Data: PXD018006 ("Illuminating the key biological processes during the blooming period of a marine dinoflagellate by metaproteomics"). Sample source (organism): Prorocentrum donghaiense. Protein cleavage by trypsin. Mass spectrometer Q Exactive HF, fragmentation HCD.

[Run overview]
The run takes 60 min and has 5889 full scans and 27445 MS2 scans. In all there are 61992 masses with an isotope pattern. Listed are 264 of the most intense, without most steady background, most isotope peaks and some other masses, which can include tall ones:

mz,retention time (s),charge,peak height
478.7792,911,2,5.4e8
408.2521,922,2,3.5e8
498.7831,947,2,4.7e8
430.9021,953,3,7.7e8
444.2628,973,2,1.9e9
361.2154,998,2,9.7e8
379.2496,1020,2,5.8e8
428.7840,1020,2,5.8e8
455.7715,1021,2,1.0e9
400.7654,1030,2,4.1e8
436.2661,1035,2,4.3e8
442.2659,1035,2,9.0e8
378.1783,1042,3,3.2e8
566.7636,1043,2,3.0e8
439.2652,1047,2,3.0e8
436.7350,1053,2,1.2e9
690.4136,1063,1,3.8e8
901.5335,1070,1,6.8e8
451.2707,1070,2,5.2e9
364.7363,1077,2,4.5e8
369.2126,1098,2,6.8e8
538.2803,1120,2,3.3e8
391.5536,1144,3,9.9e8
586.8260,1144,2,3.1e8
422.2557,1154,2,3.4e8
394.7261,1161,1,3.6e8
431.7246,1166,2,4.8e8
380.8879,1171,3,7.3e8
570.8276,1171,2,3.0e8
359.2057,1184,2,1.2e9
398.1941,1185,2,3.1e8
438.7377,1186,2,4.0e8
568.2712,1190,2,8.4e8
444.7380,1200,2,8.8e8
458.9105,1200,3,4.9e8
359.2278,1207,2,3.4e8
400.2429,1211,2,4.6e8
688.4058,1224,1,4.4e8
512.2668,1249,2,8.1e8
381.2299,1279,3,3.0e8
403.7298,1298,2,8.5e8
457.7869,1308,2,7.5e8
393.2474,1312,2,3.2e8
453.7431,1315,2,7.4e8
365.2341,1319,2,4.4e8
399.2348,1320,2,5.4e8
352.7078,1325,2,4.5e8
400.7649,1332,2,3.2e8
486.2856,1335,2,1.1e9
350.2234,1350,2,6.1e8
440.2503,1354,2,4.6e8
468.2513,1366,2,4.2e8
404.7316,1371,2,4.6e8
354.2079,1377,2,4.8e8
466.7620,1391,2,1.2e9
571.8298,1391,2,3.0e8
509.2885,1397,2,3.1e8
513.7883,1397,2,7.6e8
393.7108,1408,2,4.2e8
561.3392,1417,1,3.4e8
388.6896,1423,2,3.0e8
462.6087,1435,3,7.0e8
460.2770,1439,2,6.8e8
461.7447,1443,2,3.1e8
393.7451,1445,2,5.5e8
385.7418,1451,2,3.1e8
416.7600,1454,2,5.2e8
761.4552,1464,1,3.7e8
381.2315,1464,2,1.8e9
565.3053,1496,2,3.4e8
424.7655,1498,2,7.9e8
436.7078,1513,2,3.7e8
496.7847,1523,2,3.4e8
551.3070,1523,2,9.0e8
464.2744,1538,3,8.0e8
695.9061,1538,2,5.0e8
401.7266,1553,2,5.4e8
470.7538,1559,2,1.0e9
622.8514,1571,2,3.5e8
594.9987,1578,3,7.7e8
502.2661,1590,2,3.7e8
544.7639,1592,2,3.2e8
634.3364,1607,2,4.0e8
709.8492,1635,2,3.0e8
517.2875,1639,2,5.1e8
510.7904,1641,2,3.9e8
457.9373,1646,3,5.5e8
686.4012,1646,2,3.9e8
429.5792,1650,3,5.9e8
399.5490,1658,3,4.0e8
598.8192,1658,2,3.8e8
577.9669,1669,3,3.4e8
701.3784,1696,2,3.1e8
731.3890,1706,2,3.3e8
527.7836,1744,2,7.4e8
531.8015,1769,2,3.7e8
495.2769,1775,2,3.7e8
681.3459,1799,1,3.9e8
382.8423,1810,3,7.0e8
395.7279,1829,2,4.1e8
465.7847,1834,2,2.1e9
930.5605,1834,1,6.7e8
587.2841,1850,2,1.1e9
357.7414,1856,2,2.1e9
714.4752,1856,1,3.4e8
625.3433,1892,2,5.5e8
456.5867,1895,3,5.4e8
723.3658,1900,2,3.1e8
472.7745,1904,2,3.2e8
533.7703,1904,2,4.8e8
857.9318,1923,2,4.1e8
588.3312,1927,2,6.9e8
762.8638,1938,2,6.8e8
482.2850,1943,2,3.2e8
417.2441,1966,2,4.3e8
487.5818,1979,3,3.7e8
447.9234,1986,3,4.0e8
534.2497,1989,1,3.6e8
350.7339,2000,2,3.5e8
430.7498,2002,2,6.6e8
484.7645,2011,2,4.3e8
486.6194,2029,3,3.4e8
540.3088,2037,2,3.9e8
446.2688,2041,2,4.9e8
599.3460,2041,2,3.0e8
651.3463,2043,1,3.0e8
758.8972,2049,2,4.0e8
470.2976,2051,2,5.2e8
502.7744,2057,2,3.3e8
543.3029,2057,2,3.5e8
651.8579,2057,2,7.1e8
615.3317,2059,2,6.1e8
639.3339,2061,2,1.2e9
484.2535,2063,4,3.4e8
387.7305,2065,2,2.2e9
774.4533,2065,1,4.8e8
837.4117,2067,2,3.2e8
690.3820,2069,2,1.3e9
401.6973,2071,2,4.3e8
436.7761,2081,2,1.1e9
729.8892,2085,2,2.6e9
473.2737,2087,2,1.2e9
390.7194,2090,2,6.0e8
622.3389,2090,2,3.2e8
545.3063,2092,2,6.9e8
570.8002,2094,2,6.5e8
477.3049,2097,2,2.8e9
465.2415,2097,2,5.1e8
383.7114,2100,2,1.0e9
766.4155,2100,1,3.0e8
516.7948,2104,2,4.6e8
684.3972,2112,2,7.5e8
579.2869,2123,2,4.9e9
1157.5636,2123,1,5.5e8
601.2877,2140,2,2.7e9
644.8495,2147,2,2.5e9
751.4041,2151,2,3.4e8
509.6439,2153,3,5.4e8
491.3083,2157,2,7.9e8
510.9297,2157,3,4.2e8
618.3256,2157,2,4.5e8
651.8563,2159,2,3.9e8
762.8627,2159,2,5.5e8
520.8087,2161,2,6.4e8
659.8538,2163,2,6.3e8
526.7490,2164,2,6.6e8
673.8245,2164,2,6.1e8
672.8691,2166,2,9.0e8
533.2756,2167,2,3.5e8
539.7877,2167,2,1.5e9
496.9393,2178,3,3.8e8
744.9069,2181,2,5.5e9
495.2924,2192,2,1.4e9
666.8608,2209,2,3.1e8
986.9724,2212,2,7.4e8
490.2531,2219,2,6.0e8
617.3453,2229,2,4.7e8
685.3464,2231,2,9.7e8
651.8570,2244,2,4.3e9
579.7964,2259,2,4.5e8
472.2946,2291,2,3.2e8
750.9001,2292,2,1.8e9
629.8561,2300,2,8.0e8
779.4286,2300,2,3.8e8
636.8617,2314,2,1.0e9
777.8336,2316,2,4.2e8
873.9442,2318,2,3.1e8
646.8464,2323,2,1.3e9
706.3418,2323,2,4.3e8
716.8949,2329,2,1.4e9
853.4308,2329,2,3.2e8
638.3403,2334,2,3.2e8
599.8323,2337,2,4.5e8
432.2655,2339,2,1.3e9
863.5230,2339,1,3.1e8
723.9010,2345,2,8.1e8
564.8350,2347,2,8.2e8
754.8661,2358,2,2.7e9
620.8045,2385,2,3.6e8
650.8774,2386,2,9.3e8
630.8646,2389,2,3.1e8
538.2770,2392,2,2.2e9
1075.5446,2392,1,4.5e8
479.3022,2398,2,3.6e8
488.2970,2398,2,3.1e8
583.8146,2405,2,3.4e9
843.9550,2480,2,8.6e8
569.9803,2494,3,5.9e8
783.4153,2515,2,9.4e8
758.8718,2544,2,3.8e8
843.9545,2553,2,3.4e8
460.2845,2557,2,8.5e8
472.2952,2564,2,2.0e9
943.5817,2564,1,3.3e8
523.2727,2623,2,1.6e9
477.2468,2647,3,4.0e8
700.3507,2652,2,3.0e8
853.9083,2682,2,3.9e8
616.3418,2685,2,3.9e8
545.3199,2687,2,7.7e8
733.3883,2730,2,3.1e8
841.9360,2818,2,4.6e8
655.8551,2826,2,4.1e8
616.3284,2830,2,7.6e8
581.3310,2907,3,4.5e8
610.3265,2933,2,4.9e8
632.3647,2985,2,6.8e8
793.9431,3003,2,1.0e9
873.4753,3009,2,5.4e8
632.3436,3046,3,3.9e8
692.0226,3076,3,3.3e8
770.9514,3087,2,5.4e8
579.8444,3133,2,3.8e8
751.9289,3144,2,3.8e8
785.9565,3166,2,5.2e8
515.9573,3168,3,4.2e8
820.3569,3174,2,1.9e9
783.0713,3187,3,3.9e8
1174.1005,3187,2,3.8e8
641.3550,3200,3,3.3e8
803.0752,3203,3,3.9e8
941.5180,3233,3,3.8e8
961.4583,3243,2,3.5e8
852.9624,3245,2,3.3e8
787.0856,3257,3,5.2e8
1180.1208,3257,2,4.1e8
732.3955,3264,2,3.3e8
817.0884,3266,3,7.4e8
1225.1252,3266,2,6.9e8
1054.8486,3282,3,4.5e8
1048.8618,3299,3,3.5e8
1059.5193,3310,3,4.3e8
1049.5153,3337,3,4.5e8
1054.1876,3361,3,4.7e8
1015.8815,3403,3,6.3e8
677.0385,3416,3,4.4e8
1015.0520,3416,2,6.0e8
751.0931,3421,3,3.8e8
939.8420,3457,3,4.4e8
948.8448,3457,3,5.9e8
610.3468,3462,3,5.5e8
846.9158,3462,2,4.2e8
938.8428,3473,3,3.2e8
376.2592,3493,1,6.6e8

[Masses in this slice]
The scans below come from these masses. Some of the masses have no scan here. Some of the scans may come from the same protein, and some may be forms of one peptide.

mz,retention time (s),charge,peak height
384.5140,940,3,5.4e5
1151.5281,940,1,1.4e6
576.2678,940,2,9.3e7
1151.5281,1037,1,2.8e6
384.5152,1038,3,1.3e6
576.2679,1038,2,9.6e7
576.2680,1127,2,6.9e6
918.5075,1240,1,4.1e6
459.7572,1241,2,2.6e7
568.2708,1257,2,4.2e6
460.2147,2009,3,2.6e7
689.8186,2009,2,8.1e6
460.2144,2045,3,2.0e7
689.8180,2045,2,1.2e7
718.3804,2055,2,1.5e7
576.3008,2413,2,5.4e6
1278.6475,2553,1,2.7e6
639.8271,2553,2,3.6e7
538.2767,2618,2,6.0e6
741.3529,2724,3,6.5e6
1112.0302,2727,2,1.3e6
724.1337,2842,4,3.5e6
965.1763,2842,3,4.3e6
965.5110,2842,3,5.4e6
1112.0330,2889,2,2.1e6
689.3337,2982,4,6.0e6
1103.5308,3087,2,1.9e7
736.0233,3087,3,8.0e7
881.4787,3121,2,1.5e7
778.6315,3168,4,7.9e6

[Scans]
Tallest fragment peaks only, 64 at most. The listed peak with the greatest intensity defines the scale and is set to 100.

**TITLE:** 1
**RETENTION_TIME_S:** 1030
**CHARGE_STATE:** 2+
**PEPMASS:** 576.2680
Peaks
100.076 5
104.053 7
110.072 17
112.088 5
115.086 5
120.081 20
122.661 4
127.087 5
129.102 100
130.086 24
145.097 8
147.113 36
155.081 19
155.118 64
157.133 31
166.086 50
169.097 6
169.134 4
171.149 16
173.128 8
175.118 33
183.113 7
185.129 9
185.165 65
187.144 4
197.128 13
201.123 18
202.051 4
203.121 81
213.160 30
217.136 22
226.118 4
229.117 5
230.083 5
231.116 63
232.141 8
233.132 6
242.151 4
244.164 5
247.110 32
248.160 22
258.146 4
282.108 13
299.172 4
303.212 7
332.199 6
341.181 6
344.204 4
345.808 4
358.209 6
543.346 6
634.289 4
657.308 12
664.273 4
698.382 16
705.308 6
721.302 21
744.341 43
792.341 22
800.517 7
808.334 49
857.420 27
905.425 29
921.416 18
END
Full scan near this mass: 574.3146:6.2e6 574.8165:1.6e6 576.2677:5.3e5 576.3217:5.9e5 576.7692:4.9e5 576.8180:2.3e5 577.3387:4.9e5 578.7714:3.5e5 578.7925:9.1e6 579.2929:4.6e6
Top candidate: VMISGGNNM[+15.9949]GR
P(correct): 0.99
From: 40S ribosomal protein S4 (PCOR1329_LOCUS21485, A0ABN9RRE6, Prorocentrum cordatum)
Assignments: M immonium 104.053; R-NH3 immonium 112.088; y1 175.118; a2 203.121; b2 231.116; y2 232.141; ISG internal 258.146; b3 344.204; y7-CH4SO 657.308; y6 664.273; y7 721.302; y8-CH4SO 744.341; y8 808.334; y9-CH4SO 857.420; y9 921.416

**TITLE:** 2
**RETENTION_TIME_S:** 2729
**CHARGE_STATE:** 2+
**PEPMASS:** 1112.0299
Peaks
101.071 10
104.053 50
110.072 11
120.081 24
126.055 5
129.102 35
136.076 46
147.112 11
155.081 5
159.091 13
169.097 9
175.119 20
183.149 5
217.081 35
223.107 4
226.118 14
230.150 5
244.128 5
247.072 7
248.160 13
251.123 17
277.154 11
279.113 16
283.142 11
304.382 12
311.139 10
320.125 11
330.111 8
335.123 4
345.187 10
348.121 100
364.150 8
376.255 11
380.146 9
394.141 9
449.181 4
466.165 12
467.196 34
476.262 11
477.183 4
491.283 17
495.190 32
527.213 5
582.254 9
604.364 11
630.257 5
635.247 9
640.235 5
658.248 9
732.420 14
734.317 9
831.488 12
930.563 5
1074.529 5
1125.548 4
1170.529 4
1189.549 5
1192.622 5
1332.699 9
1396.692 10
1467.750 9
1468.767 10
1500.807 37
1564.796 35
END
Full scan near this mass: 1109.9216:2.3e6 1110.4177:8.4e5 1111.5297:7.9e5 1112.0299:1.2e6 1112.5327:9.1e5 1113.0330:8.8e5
Top candidate: TDMFYPAGFM[+15.9949]DVVQIDKTK isolated at M+1
P(correct): 0.99
From: 40S ribosomal protein S4 (PCOR1329_LOCUS21485, A0ABN9RRE6, Prorocentrum cordatum)
Assignments: Q immonium 101.071; M immonium 104.053; F immonium 120.081; y1-H2O 129.102; Y immonium 136.076; y1 147.112; PA internal 169.097; b2 217.081; PAG internal 226.118; y2-H2O 230.150; DK internal 244.128; DM internal 247.072; y2 248.160; MF internal 279.113; FY-CO internal 283.142; FY internal 311.139; a3 320.125; b3-H2O 330.111; b3 348.121; y3 376.255; DMF internal 394.141; a4 467.196; b4-H2O 477.183; y4 491.283; b4 495.190; y5 604.364; a5 630.257; PAGFM[+15.9949]D internal 635.247; b5-H2O 640.235; b5 658.248; y6 732.420; y7 831.488; y8 930.563; y10 1192.622; y12 1396.692; y13 1467.750; y14-CH4SO 1500.807; y14 1564.796

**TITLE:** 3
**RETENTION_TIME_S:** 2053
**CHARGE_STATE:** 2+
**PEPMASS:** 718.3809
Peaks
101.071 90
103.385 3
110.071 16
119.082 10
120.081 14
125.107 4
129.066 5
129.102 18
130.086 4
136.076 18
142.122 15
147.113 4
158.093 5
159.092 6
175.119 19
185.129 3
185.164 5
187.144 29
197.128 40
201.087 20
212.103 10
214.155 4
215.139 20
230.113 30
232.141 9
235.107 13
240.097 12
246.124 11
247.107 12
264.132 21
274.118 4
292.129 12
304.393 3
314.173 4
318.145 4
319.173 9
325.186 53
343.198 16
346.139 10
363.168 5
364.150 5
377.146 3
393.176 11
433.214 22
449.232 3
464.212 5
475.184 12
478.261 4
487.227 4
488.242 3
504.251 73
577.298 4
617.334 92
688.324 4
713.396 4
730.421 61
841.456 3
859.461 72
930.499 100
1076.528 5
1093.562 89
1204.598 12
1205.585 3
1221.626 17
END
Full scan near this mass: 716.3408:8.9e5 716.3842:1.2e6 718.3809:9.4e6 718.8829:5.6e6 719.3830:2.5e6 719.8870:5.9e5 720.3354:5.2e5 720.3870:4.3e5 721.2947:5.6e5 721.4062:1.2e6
Top candidate: LTQYAEILANSGR
P(correct): 0.99
From: Protein transport protein sec31 (PCOR1329_LOCUS12134, A0ABN9QI38, Prorocentrum cordatum)
Assignments: Q immonium 101.071; Y immonium 136.076; y1-NH3 158.093; y1 175.119; LA internal 185.129; a2 187.144; b2-H2O 197.128; AE internal 201.087; TQ-H2O internal 212.103; b2 215.139; TQ internal 230.113; y2 232.141; YA internal 235.107; QY-CO internal 264.132; QY internal 292.129; AEI internal 314.173; y3 319.173; b3-H2O 325.186; b3 343.198; YAE-H2O internal 346.139; QYA internal 363.168; YAE internal 364.150; TQY internal 393.176; y4 433.214; TQYA internal 464.212; y5-NH3 487.227; y5 504.251; b5 577.298; y6 617.334; b6-H2O 688.324; y7-NH3 713.396; y7 730.421; y8-H2O 841.456; y8 859.461; y9 930.499; y10-NH3 1076.528; y10 1093.562; y11 1221.626

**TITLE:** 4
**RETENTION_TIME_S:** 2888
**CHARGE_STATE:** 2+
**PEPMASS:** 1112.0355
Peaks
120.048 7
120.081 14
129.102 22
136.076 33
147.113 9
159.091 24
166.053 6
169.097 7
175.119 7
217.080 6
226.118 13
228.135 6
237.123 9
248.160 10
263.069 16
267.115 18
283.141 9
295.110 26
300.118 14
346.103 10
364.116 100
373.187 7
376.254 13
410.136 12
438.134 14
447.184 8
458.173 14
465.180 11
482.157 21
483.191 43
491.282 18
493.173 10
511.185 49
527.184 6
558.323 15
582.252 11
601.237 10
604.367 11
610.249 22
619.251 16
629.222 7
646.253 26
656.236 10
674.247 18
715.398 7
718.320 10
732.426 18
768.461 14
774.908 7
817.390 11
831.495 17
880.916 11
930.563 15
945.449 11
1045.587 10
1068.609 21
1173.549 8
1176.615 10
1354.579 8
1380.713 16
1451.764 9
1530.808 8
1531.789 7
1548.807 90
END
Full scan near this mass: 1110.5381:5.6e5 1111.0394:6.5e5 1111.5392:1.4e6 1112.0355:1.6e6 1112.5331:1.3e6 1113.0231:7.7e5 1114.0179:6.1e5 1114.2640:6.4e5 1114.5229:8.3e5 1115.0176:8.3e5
Top candidate: TDM[+15.9949]FYPAGFMDVVQIDKTK isolated at M+1
P(correct): 0.99
From: 40S ribosomal protein S4 (PCOR1329_LOCUS21485, A0ABN9RRE6, Prorocentrum cordatum)
Assignments: F immonium 120.081; y1-H2O 129.102; Y immonium 136.076; y1 147.113; PA internal 169.097; b2 217.080; PAG internal 226.118; VQ internal 228.135; y2 248.160; DM[+15.9949] internal 263.069; M[+15.9949]F-CO internal 267.115; M[+15.9949]F internal 295.110; b3-CH4SO 300.118; b3-H2O 346.103; b3 364.116; PAGF internal 373.187; y3 376.254; DM[+15.9949]F internal 410.136; b4-CH4SO 447.184; M[+15.9949]FY internal 458.173; a4 483.191; y4 491.282; b4-H2O 493.173; b4 511.185; y5 604.367; b5-CH4SO 610.249; PAGFMD internal 619.251; a5 646.253; b5-H2O 656.236; b5 674.247; y6-NH3 715.398; y6 732.426; y14²⁺ 774.908; y7 831.495; y8 930.563; y9 1045.587; y10 1176.615; y12 1380.713; y13 1451.764; y14-H2O 1530.808; y14-NH3 1531.789; y14 1548.807

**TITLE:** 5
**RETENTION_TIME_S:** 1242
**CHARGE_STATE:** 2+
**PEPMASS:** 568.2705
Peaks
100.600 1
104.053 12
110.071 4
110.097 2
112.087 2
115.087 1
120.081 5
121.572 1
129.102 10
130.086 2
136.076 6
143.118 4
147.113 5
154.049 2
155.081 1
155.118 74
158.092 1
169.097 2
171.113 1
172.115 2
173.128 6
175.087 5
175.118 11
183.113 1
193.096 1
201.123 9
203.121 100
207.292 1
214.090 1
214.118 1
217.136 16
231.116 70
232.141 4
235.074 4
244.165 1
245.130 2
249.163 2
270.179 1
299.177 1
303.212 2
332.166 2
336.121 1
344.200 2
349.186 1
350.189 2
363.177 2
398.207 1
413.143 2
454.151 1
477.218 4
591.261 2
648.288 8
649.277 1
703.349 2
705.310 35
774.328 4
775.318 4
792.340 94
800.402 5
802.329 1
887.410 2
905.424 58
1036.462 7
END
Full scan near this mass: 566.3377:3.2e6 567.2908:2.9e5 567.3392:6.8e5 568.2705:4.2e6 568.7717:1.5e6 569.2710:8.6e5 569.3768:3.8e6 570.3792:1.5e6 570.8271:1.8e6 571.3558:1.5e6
Compared with scan 1, the neutral mass is about 16.00 Da lighter. Shared peaks include scan 1's b2, b3, y1 and y2. Moved by the same mass: that scan's y6 to 648.288, y7 to 705.310, y8 to 792.340, y9 to 905.424.
Top candidate: VMISGGNNMGR
P(correct): 0.99
From: 40S ribosomal protein S4 (PCOR1329_LOCUS21485, A0ABN9RRE6, Prorocentrum cordatum)
Assignments: M immonium 104.053; R-NH3 immonium 112.087; y1-NH3 158.092; IS-CO internal 173.128; y1 175.118; IS-H2O internal 183.113; IS internal 201.123; a2 203.121; MI-CO internal 217.136; b2 231.116; y2 232.141; MI internal 245.130; MIS internal 332.166; b3 344.200; y3 363.177; y4 477.218; y5 591.261; y6 648.288; y7 705.310; y8-H2O 774.328; y8-NH3 775.318; y8 792.340; y9-H2O 887.410; y9 905.424; y10 1036.462

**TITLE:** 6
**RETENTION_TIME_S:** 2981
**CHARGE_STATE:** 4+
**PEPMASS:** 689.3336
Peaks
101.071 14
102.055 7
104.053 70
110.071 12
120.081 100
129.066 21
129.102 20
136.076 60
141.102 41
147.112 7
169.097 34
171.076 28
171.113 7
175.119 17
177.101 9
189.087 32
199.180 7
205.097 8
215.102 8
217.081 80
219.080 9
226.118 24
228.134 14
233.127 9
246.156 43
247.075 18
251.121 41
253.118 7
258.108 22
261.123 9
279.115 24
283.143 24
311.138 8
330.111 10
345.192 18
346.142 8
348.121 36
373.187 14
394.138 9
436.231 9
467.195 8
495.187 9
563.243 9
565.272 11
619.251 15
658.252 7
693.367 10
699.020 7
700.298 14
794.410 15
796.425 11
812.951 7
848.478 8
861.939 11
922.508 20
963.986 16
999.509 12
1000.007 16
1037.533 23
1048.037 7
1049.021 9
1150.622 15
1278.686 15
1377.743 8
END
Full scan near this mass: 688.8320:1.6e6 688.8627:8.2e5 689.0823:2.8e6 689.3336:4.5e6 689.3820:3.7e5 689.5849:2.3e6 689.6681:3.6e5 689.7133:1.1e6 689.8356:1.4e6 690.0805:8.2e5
Top candidate: TDMFYPAGFMDVVQIDKTKENFR isolated at M+2
P(correct): 0.99
From: 40S ribosomal protein S4 (PCOR1329_LOCUS21485, A0ABN9RRE6, Prorocentrum cordatum)
Assignments: Q immonium 101.071; E immonium 102.055; M immonium 104.053; F immonium 120.081; AG internal 129.066; Y immonium 136.076; PA-CO internal 141.102; PA internal 169.097; y1 175.119; GF-CO internal 177.101; a2 189.087; GF internal 205.097; DV internal 215.102; b2 217.081; DM-CO internal 219.080; PAG internal 226.118; VQ internal 228.134; YP-CO internal 233.127; DM internal 247.075; MF-CO internal 251.121; YP internal 261.123; MF internal 279.115; y4²⁺ 283.143; FY internal 311.138; b3-H2O 330.111; MDV internal 346.142; b3 348.121; PAGF internal 373.187; y3 436.231; a4 467.195; b4 495.187; y4 565.272; PAGFMD internal 619.251; b5 658.252; y5 693.367; y18³⁺ 699.020; y6 794.410; y13²⁺ 796.425; y14²⁺ 861.939; y7 922.508; y16²⁺ 963.986; y17²⁺ 999.509; y17²⁺ iso1 1000.007; y8 1037.533; y18²⁺ 1048.037; y9 1150.622; y10 1278.686; y11 1377.743

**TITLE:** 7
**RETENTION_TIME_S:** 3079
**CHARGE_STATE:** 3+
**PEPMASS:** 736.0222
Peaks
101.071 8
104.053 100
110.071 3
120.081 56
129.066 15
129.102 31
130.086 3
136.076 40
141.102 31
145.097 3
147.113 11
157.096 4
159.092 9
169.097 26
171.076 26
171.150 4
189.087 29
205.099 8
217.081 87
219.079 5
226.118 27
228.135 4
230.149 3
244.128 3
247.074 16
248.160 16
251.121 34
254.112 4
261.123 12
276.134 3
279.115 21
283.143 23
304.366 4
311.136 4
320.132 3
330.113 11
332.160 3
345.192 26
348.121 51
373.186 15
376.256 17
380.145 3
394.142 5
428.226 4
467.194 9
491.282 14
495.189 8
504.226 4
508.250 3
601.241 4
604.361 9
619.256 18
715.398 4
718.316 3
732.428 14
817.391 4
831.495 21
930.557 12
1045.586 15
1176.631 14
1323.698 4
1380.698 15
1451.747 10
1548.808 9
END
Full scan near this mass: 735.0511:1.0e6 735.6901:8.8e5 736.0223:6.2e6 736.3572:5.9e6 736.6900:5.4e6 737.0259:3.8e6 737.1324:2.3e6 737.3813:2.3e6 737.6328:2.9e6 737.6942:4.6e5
Top candidate: TDMFYPAGFMDVVQIDKTK
P(correct): 0.99
From: 40S ribosomal protein S4 (PCOR1329_LOCUS21485, A0ABN9RRE6, Prorocentrum cordatum)
Assignments: Q immonium 101.071; M immonium 104.053; F immonium 120.081; AG internal 129.066; y1-H2O 129.102; y1-NH3 130.086; Y immonium 136.076; PA-CO internal 141.102; y1 147.113; PA internal 169.097; a2 189.087; b2 217.081; DM-CO internal 219.079; PAG internal 226.118; VQ internal 228.135; y2-H2O 230.149; DK internal 244.128; DM internal 247.074; y2 248.160; MF-CO internal 251.121; YP internal 261.123; AGF internal 276.134; MF internal 279.115; FY-CO internal 283.143; FY internal 311.136; a3 320.132; b3-H2O 330.113; YPA internal 332.160; b3 348.121; PAGF internal 373.186; y3 376.256; DMF internal 394.142; a4 467.194; y4 491.282; b4 495.189; PAGFM internal 504.226; y5 604.361; PAGFMD internal 619.256; y6-NH3 715.398; y6 732.428; y7 831.495; y8 930.557; y9 1045.586; y10 1176.631; y11 1323.698; y12 1380.698; y13 1451.747; y14 1548.808

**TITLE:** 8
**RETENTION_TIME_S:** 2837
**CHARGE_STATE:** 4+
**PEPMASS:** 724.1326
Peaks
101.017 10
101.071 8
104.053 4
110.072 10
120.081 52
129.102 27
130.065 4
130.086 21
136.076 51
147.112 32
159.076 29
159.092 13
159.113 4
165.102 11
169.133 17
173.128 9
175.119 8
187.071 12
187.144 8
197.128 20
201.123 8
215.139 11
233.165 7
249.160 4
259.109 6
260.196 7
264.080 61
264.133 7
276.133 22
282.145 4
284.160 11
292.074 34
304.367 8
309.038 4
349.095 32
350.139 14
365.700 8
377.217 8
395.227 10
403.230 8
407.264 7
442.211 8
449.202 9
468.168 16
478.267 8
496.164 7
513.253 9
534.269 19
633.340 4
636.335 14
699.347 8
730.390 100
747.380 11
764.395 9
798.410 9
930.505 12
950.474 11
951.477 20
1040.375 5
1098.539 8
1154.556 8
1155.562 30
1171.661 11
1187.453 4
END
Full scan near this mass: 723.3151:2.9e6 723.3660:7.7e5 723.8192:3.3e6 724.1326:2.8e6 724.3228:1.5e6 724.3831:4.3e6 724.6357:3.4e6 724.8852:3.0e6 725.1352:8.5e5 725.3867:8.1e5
Top candidate: DAYVLHVEQDGKPPSITLSLPVMNAAK
P(correct): 0.90
From: 6-phosphogluconolactonase (PCOR1329_LOCUS80338, A0ABN9XVY6, Prorocentrum cordatum)
Assignments: Q immonium 101.071; M immonium 104.053; H immonium 110.072; y1-H2O 129.102; y1-NH3 130.086; Y immonium 136.076; y1 147.112; a2 159.076; b2 187.071; y2-NH3 201.123; PPS-H2O internal 264.133; PPS internal 282.145; y7²⁺ 365.700; PPSI internal 395.227; y4 403.230; PVMN internal 442.211; b4 449.202; y5 534.269; y6 633.340; b6 699.347; y7 730.390; b7 798.410; y9 930.505

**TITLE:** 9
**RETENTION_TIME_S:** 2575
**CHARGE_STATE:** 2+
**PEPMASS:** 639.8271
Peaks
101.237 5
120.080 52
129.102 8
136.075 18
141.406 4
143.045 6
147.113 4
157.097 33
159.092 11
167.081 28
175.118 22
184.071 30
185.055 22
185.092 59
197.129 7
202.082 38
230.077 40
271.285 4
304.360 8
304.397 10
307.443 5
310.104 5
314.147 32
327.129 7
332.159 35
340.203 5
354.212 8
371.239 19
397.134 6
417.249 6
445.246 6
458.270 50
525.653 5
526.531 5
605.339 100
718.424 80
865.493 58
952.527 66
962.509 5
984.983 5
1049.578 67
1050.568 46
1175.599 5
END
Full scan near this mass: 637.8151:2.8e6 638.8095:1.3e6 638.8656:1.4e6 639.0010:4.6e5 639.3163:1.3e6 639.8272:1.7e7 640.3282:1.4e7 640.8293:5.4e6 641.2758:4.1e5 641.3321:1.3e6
Top candidate: NDPSFLFSPVR
P(correct): 0.99
From: EF-hand domain-containing protein (PCOR1329_LOCUS66578, A0ABN9WEH8, Prorocentrum cordatum)
Assignments: F immonium 120.080; PS-CO internal 157.097; PS-H2O internal 167.081; y1 175.118; PS internal 185.092; PV internal 197.129; a2 202.082; b2 230.077; b3-NH3 310.104; PSF-H2O internal 314.147; b3 327.129; PSF internal 332.159; y3-NH3 354.212; y3 371.239; b4-NH3 397.134; PSFL internal 445.246; y4 458.270; y5 605.339; y6 718.424; y7 865.493; y8 952.527; y9 1049.578

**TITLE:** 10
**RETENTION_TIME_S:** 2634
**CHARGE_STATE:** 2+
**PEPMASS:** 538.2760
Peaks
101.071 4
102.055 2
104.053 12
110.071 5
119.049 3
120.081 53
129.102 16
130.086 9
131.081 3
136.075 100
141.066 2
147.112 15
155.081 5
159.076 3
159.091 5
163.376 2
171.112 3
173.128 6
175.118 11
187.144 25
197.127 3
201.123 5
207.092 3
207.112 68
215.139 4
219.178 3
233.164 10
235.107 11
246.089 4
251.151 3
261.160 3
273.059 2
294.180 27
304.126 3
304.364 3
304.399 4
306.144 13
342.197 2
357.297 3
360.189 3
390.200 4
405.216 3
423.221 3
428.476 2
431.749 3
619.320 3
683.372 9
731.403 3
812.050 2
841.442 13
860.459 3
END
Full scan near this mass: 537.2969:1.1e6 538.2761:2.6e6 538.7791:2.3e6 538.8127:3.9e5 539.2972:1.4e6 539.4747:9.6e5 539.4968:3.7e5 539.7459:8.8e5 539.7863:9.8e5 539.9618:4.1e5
Top candidate: unknown

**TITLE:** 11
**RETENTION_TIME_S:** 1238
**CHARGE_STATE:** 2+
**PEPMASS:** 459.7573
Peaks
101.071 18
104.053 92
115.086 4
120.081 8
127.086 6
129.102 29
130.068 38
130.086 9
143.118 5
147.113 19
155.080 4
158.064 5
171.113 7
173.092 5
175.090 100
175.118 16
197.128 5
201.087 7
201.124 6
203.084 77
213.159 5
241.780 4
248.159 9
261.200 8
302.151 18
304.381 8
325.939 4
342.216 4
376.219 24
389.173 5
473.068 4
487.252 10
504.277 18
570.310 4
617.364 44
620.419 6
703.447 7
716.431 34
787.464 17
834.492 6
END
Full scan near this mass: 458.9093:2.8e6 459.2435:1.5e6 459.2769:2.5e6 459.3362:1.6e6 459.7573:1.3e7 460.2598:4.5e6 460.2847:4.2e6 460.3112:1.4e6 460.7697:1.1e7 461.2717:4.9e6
Top candidate: MAVLQGATK
P(correct): 0.99
From: Protein transport protein sec31 (PCOR1329_LOCUS12134, A0ABN9QI38, Prorocentrum cordatum)
Assignments: Q immonium 101.071; M immonium 104.053; y1-H2O 129.102; y1-NH3 130.086; AV-CO internal 143.118; y1 147.113; AT-H2O internal 155.080; AV internal 171.113; AT internal 173.092; a2 175.090; b2 203.084; VL internal 213.159; y2 248.159; b3 302.151; y4 376.219; y5-NH3 487.252; y5 504.277; y6 617.364; y7 716.431; y8 787.464

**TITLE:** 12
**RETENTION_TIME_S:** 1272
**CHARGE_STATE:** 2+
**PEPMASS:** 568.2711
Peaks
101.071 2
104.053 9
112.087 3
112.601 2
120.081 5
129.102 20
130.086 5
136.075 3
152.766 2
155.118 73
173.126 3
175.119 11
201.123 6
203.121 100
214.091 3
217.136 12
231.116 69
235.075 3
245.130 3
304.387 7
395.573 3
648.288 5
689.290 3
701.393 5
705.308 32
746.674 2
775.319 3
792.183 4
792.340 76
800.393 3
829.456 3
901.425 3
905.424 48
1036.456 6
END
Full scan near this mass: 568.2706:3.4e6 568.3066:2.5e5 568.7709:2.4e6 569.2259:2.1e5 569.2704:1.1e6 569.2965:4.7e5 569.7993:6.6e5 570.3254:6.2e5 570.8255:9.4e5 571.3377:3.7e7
Same precursor as scan 5. The peaks in common include scan 5's b2, y1, y6, y7, y8, y9 and y10.
Top candidate: VMISGGNNMGR
P(correct): 0.99
From: 40S ribosomal protein S4 (PCOR1329_LOCUS21485, A0ABN9RRE6, Prorocentrum cordatum)
Assignments: M immonium 104.053; R-NH3 immonium 112.087; y1 175.119; IS internal 201.123; a2 203.121; MI-CO internal 217.136; b2 231.116; MI internal 245.130; y6 648.288; y7 705.308; y8-NH3 775.319; y8 792.340; y9 905.424; y10 1036.456

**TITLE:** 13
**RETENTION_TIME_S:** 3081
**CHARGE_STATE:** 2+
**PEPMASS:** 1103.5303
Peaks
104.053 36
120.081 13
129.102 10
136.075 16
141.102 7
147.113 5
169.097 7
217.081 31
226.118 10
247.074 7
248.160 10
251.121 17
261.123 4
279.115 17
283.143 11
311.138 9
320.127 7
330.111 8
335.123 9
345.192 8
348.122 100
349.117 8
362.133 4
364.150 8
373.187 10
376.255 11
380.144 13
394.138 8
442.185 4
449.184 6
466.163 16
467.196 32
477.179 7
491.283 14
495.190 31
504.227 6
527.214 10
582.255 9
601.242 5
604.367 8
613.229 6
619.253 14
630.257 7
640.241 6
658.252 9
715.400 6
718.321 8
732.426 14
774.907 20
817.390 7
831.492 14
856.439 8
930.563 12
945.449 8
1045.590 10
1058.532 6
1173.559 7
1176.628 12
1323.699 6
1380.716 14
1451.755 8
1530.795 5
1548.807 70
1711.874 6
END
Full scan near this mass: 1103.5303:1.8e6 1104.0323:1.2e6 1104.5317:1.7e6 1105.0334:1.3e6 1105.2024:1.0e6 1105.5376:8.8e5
The same neutral mass as scan 7, in a different charge state and at about the same time. Shared peaks include scan 7's y7, y8, y9, y10, y11, y12, y13 and y14.
Top candidate: TDMFYPAGFMDVVQIDKTK
P(correct): 0.99
From: 40S ribosomal protein S4 (PCOR1329_LOCUS21485, A0ABN9RRE6, Prorocentrum cordatum)
Assignments: M immonium 104.053; F immonium 120.081; y1-H2O 129.102; Y immonium 136.075; PA-CO internal 141.102; y1 147.113; PA internal 169.097; b2 217.081; PAG internal 226.118; DM internal 247.074; y2 248.160; MF-CO internal 251.121; YP internal 261.123; MF internal 279.115; FY-CO internal 283.143; FY internal 311.138; a3 320.127; b3-H2O 330.111; b3 348.122; PAGF internal 373.187; y3 376.255; a4 467.196; b4-H2O 477.179; y4 491.283; b4 495.190; PAGFM internal 504.227; y5 604.367; PAGFMD internal 619.253; a5 630.257; b5-H2O 640.241; b5 658.252; y6-NH3 715.400; y6 732.426; y14²⁺ 774.907; y7 831.492; y15²⁺ 856.439; y8 930.563; y9 1045.590; y10 1176.628; y11 1323.699; y12 1380.716; y13 1451.755; y14-H2O 1530.795; y14 1548.807; y15 1711.874

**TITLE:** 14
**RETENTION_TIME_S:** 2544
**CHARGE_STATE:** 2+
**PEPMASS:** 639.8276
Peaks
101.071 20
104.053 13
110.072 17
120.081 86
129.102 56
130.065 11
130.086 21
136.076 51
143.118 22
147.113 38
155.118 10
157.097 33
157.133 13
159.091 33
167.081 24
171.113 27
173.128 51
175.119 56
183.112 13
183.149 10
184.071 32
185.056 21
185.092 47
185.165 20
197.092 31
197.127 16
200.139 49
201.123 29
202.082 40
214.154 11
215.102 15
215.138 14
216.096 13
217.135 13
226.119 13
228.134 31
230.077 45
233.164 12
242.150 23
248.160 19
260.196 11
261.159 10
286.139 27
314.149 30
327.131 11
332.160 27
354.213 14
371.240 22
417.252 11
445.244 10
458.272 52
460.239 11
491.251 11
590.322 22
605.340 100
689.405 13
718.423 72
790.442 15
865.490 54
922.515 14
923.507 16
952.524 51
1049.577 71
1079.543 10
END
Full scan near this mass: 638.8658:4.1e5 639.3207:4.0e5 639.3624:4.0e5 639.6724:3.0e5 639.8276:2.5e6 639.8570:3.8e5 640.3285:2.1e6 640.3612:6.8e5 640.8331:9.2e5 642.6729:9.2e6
The same precursor as scan 9. Recurring here: that scan's y1, y3, y4, y5, y6, y7, y8 and y9.
Top candidate: NDPSFLFSPVR
P(correct): 0.99
From: EF-hand domain-containing protein (PCOR1329_LOCUS66578, A0ABN9WEH8, Prorocentrum cordatum)
Assignments: F immonium 120.081; y1 175.119; a2 202.082; b2 230.077; PSF-H2O internal 314.149; b3 327.131; PSF internal 332.160; y3-NH3 354.213; y3 371.240; PSFL internal 445.244; y4 458.272; y5 605.340; y6 718.423; y7 865.490; y8 952.524; y9 1049.577

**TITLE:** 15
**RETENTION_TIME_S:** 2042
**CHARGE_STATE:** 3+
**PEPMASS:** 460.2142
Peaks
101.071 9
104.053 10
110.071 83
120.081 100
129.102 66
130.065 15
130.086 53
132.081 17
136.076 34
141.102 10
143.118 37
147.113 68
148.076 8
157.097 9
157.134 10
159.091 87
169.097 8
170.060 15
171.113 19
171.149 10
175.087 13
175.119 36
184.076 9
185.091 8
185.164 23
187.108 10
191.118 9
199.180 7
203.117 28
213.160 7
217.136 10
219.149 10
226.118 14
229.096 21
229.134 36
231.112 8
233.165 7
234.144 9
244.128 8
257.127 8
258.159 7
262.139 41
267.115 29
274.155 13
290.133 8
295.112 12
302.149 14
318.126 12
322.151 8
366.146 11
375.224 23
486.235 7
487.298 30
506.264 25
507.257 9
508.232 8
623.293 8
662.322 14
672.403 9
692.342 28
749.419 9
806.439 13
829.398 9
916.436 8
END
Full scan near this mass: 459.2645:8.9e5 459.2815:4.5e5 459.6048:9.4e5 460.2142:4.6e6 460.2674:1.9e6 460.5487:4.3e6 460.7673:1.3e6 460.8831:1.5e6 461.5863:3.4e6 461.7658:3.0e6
Top candidate: M[+15.9949]FAPSHWMLDK
P(correct): 0.99
From: 40S ribosomal protein S4 (PCOR1329_LOCUS21485, A0ABN9RRE6, Prorocentrum cordatum)
Assignments: M immonium 104.053; H immonium 110.071; F immonium 120.081; y1-H2O 129.102; y1-NH3 130.086; AP-CO internal 141.102; y1 147.113; PS-CO internal 157.097; W immonium 159.091; AP internal 169.097; PS internal 185.091; b2-CH4SO 231.112; y2-H2O 244.128; y2 262.139; a2 267.115; WM-CO internal 290.133; b2 295.112; b3-CH4SO 302.149; WM internal 318.126; PSH internal 322.151; b3 366.146; y3 375.224; b5-CH4SO 486.235; y4 506.264; PSHW internal 508.232; b6-CH4SO 623.293; y5 692.342; y6 829.398; y7 916.436

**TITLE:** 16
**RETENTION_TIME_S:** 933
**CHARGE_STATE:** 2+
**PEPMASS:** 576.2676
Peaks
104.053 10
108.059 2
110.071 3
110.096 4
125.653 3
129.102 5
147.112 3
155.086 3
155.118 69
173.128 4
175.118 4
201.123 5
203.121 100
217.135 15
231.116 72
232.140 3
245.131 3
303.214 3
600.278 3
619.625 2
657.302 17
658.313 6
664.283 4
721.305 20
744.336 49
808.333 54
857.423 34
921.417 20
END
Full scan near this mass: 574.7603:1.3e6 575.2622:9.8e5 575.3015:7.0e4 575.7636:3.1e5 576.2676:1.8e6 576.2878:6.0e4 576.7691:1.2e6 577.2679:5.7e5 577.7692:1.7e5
Same precursor as scan 1, but 2 min earlier. Shared peaks include scan 1's b2, y1, y2, y6, y7, y8 and y9.
Top candidate: VMISGGNNM[+15.9949]GR
P(correct): 0.99
From: 40S ribosomal protein S4 (PCOR1329_LOCUS21485, A0ABN9RRE6, Prorocentrum cordatum)
Assignments: M immonium 104.053; IS-CO internal 173.128; y1 175.118; IS internal 201.123; a2 203.121; MI-CO internal 217.135; b2 231.116; y2 232.140; MI internal 245.131; y7-CH4SO 657.302; y6 664.283; y7 721.305; y8-CH4SO 744.336; y8 808.333; y9-CH4SO 857.423; y9 921.417

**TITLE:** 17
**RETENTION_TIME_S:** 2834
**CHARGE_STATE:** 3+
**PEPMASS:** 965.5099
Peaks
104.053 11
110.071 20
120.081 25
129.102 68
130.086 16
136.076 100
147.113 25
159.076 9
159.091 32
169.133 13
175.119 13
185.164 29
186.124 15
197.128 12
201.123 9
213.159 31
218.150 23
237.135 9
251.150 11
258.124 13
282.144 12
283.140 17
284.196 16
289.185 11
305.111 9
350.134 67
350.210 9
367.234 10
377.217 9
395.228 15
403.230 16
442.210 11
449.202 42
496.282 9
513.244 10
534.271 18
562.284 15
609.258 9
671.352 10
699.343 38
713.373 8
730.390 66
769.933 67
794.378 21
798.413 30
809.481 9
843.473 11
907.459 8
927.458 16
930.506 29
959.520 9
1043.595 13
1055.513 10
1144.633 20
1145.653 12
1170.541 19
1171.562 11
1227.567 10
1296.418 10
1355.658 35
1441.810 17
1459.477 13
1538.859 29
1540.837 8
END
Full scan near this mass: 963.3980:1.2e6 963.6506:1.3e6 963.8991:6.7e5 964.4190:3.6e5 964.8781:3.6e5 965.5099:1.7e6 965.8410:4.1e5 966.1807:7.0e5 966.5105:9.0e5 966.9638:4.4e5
Top candidate: DAYVLHVEQDGKPPSITLSLPVMNAAK isolated at M+1
P(correct): 0.99
From: 6-phosphogluconolactonase (PCOR1329_LOCUS80338, A0ABN9XVY6, Prorocentrum cordatum)
Assignments: M immonium 104.053; H immonium 110.071; y1-H2O 129.102; y1-NH3 130.086; Y immonium 136.076; y1 147.113; a2 159.076; PV-CO internal 169.133; VL-CO internal 185.164; GK internal 186.124; PV internal 197.128; y2-NH3 201.123; VL internal 213.159; y2 218.150; HV internal 237.135; LH internal 251.150; PPS internal 282.144; y3 289.185; b3 350.134; PPSI internal 395.228; y4 403.230; PVMN internal 442.210; b4 449.202; y5 534.271; b5 562.284; a6 671.352; b6 699.343; y7 730.390; y15²⁺ 769.933; b7 798.413; y8 843.473; b8 927.458; y9 930.506; y10 1043.595; b9 1055.513; y11 1144.633; b10 1170.541; b11 1227.567; b12 1355.658; y14 1441.810; y15 1538.859

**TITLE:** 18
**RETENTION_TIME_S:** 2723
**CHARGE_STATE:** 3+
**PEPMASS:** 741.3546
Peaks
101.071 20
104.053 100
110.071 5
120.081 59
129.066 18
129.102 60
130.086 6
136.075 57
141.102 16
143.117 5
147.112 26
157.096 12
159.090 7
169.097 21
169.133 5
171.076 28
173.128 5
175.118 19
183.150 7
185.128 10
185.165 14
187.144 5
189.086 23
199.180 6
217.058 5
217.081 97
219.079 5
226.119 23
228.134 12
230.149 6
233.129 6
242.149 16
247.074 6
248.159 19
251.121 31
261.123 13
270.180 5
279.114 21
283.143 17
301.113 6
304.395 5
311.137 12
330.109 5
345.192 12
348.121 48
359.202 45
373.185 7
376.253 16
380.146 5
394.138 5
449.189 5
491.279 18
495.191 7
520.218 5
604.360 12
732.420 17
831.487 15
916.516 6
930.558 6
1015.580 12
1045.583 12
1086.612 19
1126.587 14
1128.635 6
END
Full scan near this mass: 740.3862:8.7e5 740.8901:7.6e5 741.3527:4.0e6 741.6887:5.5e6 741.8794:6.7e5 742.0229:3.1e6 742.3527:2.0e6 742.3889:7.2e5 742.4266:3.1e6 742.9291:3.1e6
Against scan 13, this peptide measures about 16.00 Da heavier. The peaks in common include that scan's y2, y3, y4, y5, y6, y7, y8 and y9.
Top candidate: TDMFYPAGFM[+15.9949]DVVQIDKTK
P(correct): 0.99
From: 40S ribosomal protein S4 (PCOR1329_LOCUS21485, A0ABN9RRE6, Prorocentrum cordatum)
Assignments: Q immonium 101.071; M immonium 104.053; F immonium 120.081; AG internal 129.066; y1-H2O 129.102; y1-NH3 130.086; Y immonium 136.075; PA-CO internal 141.102; y1 147.112; PA internal 169.097; a2 189.086; b2 217.081; DM-CO internal 219.079; PAG internal 226.119; VQ internal 228.134; y2-H2O 230.149; YP-CO internal 233.129; QI internal 242.149; DM internal 247.074; y2 248.159; MF-CO internal 251.121; YP internal 261.123; MF internal 279.114; FY-CO internal 283.143; FY internal 311.137; b3-H2O 330.109; b3 348.121; PAGF internal 373.185; y3 376.253; DMF internal 394.138; y4 491.279; b4 495.191; PAGFM[+15.9949] internal 520.218; y5 604.360; y6 732.420; y7 831.487; y8 930.558; y9 1045.583

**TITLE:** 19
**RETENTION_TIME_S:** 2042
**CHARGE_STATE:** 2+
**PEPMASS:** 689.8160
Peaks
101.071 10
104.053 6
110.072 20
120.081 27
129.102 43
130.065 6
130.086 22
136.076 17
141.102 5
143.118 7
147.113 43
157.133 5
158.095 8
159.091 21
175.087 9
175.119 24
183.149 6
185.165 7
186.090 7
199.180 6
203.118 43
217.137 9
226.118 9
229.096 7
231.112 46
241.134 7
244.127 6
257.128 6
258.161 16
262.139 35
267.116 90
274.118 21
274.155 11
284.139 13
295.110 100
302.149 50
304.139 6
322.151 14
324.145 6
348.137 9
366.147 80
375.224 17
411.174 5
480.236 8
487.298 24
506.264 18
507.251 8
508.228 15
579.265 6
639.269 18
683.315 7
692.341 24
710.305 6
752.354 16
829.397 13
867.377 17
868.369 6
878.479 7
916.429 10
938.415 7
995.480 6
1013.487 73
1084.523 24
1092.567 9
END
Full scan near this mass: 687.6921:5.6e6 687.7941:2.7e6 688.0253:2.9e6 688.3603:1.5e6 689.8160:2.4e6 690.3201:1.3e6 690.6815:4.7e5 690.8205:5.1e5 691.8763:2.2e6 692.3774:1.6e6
The same neutral mass as scan 15, in a different charge state and at about the same time. Recurring here: scan 15's b3, y1, y2, y3, y4, y5, y6 and y7.
Top candidate: M[+15.9949]FAPSHWMLDK
P(correct): 0.99
From: 40S ribosomal protein S4 (PCOR1329_LOCUS21485, A0ABN9RRE6, Prorocentrum cordatum)
Assignments: M immonium 104.053; H immonium 110.072; F immonium 120.081; y1-H2O 129.102; y1-NH3 130.086; y1 147.113; W immonium 159.091; b2-CH4SO 231.112; y2-H2O 244.127; y2 262.139; a2 267.116; b2 295.110; b3-CH4SO 302.149; PSH-H2O internal 304.139; PSH internal 322.151; HW internal 324.145; b3-H2O 348.137; b3 366.147; y3 375.224; SHW internal 411.174; y4 506.264; y8²⁺ 507.251; PSHW internal 508.228; PSHWM internal 639.269; y5 692.341; PSHWML internal 752.354; y6 829.397; y7 916.429; y8-H2O 995.480; y8 1013.487; y9 1084.523

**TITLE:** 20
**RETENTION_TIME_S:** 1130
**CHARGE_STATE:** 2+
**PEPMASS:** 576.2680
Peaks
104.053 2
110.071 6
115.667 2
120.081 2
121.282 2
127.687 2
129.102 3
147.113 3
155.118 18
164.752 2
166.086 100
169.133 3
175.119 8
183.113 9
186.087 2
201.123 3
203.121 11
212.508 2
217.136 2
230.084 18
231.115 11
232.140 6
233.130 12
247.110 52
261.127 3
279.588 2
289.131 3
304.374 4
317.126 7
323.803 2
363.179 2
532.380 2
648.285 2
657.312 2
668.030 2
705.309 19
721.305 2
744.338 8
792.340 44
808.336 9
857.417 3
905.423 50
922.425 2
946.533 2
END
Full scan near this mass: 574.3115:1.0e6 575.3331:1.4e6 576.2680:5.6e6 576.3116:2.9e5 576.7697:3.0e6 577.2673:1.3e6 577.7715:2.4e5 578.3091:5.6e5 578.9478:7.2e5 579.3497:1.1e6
Against scan 12, the neutral mass is about 15.99 Da heavier. Shared peaks include that scan's y1, y6, y7, y8 and y9. Shifted by that mass: that scan's b2 to 247.110.
Top candidate: VM[+15.9949]ISGGNNMGR
P(correct): 0.99
From: 40S ribosomal protein S4 (PCOR1329_LOCUS21485, A0ABN9RRE6, Prorocentrum cordatum)
Assignments: M immonium 104.053; y1 175.119; b2-CH4SO 183.113; IS internal 201.123; y2 232.140; M[+15.9949]I-CO internal 233.130; b2 247.110; M[+15.9949]I internal 261.127; y3 363.179; y6 648.285; y7 705.309; y8 792.340; y9 905.423

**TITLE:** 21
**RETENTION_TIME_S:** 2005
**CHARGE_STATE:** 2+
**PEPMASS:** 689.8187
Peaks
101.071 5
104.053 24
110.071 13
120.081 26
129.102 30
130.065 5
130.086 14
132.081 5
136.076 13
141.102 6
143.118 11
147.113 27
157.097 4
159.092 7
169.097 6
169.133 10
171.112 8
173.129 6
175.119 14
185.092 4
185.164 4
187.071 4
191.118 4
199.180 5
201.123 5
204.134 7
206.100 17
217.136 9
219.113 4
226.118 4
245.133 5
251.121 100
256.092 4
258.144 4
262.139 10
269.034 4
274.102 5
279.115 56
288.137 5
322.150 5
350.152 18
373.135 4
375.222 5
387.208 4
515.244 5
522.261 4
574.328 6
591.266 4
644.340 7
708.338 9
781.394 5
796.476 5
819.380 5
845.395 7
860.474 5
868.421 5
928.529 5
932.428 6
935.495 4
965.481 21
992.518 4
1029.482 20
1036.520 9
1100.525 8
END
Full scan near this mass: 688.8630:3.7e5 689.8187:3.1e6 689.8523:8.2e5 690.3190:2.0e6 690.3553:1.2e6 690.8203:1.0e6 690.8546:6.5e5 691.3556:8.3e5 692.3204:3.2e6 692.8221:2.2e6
Same neutral mass as scan 15, at another charge. A modification may sit on another residue here, which would move the fragments between the two sites. Recurring here: that scan's y1, y2 and y3.
Top candidate: MFAPSHWM[+15.9949]LDK
P(correct): 0.99
From: 40S ribosomal protein S4 (PCOR1329_LOCUS21485, A0ABN9RRE6, Prorocentrum cordatum)
Assignments: M immonium 104.053; H immonium 110.071; F immonium 120.081; y1-H2O 129.102; y1-NH3 130.086; AP-CO internal 141.102; y1 147.113; PS-CO internal 157.097; W immonium 159.092; AP internal 169.097; PS internal 185.092; FA-CO internal 191.118; FA internal 219.113; a2 251.121; y2 262.139; b2 279.115; PSH internal 322.150; b3 350.152; y3 375.222; y8²⁺ 515.244; y4 522.261; y5-CH4SO 644.340; y5 708.338; y6-CH4SO 781.394; y6 845.395; y7 932.428; y8-CH4SO 965.481; y8 1029.482; y9-CH4SO 1036.520; y9 1100.525

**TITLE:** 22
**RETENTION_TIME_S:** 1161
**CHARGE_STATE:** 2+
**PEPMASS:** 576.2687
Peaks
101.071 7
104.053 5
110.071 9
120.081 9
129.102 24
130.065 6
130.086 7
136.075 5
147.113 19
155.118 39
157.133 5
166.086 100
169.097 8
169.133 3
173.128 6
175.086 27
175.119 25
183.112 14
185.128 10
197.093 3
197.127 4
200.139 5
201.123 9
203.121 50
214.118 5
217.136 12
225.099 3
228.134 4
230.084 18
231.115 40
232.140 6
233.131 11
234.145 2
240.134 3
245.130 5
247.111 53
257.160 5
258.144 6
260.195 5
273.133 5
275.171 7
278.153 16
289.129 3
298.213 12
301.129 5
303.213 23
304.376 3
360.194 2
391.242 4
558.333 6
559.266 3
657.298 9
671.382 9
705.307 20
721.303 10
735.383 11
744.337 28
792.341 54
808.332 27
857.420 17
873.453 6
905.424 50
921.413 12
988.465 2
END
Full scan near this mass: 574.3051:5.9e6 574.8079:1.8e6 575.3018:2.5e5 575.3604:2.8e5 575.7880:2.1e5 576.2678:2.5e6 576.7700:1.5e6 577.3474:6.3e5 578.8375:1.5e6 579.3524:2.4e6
The same precursor as scan 20. The peaks in common include scan 20's b2, y1, y2, y7, y8 and y9.
Top candidate: VM[+15.9949]ISGGNNMGR
P(correct): 0.99
From: 40S ribosomal protein S4 (PCOR1329_LOCUS21485, A0ABN9RRE6, Prorocentrum cordatum)
Assignments: M immonium 104.053; y1 175.119; b2-CH4SO 183.112; y2 232.140; ISG-H2O internal 240.134; b2 247.111; ISG internal 258.144; b3 360.194; b7-H2O 657.298; y7 705.307; y8 792.341; y9 905.424; y10-CH4SO 988.465

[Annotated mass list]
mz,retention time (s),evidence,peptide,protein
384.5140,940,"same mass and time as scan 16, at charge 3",VMISGGNNM[+15.9949]GR,40S ribosomal protein S4 (A0ABN9RRE6)
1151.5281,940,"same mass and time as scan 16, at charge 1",VMISGGNNM[+15.9949]GR,40S ribosomal protein S4 (A0ABN9RRE6)
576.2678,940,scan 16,VMISGGNNM[+15.9949]GR,40S ribosomal protein S4 (A0ABN9RRE6)
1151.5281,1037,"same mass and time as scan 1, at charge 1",VMISGGNNM[+15.9949]GR,40S ribosomal protein S4 (A0ABN9RRE6)
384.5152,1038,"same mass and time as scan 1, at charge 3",VMISGGNNM[+15.9949]GR,40S ribosomal protein S4 (A0ABN9RRE6)
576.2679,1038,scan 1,VMISGGNNM[+15.9949]GR,40S ribosomal protein S4 (A0ABN9RRE6)
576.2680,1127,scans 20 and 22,VM[+15.9949]ISGGNNMGR,40S ribosomal protein S4 (A0ABN9RRE6)
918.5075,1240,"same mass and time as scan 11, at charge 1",MAVLQGATK,Protein transport protein sec31 (A0ABN9QI38)
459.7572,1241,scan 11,MAVLQGATK,Protein transport protein sec31 (A0ABN9QI38)
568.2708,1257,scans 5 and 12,VMISGGNNMGR,40S ribosomal protein S4 (A0ABN9RRE6)
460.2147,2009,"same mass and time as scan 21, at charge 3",MFAPSHWM[+15.9949]LDK,40S ribosomal protein S4 (A0ABN9RRE6)
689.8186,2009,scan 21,MFAPSHWM[+15.9949]LDK,40S ribosomal protein S4 (A0ABN9RRE6)
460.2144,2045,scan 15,M[+15.9949]FAPSHWMLDK,40S ribosomal protein S4 (A0ABN9RRE6)
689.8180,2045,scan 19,M[+15.9949]FAPSHWMLDK,40S ribosomal protein S4 (A0ABN9RRE6)
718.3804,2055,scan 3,LTQYAEILANSGR,Protein transport protein sec31 (A0ABN9QI38)
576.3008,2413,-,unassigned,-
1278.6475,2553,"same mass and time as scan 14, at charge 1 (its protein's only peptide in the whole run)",NDPSFLFSPVR,EF-hand domain-containing protein (A0ABN9WEH8) (rests on one peptide)
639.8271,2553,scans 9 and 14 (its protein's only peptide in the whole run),NDPSFLFSPVR,EF-hand domain-containing protein (A0ABN9WEH8) (rests on one peptide)
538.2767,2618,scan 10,unassigned,-
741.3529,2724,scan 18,TDMFYPAGFM[+15.9949]DVVQIDKTK,40S ribosomal protein S4 (A0ABN9RRE6)
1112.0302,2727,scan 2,TDMFYPAGFM[+15.9949]DVVQIDKTK isolated at M+1,40S ribosomal protein S4 (A0ABN9RRE6)
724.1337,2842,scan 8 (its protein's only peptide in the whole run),DAYVLHVEQDGKPPSITLSLPVMNAAK,6-phosphogluconolactonase (A0ABN9XVY6) (rests on one peptide)
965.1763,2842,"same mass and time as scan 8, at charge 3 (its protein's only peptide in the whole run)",DAYVLHVEQDGKPPSITLSLPVMNAAK,6-phosphogluconolactonase (A0ABN9XVY6) (rests on one peptide)
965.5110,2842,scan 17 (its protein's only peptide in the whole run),DAYVLHVEQDGKPPSITLSLPVMNAAK isolated at M+1,6-phosphogluconolactonase (A0ABN9XVY6) (rests on one peptide)
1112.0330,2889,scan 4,TDM[+15.9949]FYPAGFMDVVQIDKTK isolated at M+1,40S ribosomal protein S4 (A0ABN9RRE6)
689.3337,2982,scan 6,TDMFYPAGFMDVVQIDKTKENFR isolated at M+2,40S ribosomal protein S4 (A0ABN9RRE6)
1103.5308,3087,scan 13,TDMFYPAGFMDVVQIDKTK,40S ribosomal protein S4 (A0ABN9RRE6)
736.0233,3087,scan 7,TDMFYPAGFMDVVQIDKTK,40S ribosomal protein S4 (A0ABN9RRE6)
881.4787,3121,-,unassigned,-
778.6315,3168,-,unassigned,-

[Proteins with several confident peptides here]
- Scans 1, 2, 4, 5, 6, 7, 12, 13, 15, 16, 18, 19, 20, 21 and 22: 4 peptides of 40S ribosomal protein S4 (PCOR1329_LOCUS21485, A0ABN9RRE6, Prorocentrum cordatum). These scans cover residues 12-22, 78-100 and 181-191 of its 258 residues.
- Scans 3 and 11: 2 peptides of Protein transport protein sec31 (PCOR1329_LOCUS12134, A0ABN9QI38, Prorocentrum cordatum). These scans cover residues 727-735 and 747-759 of its 783 residues.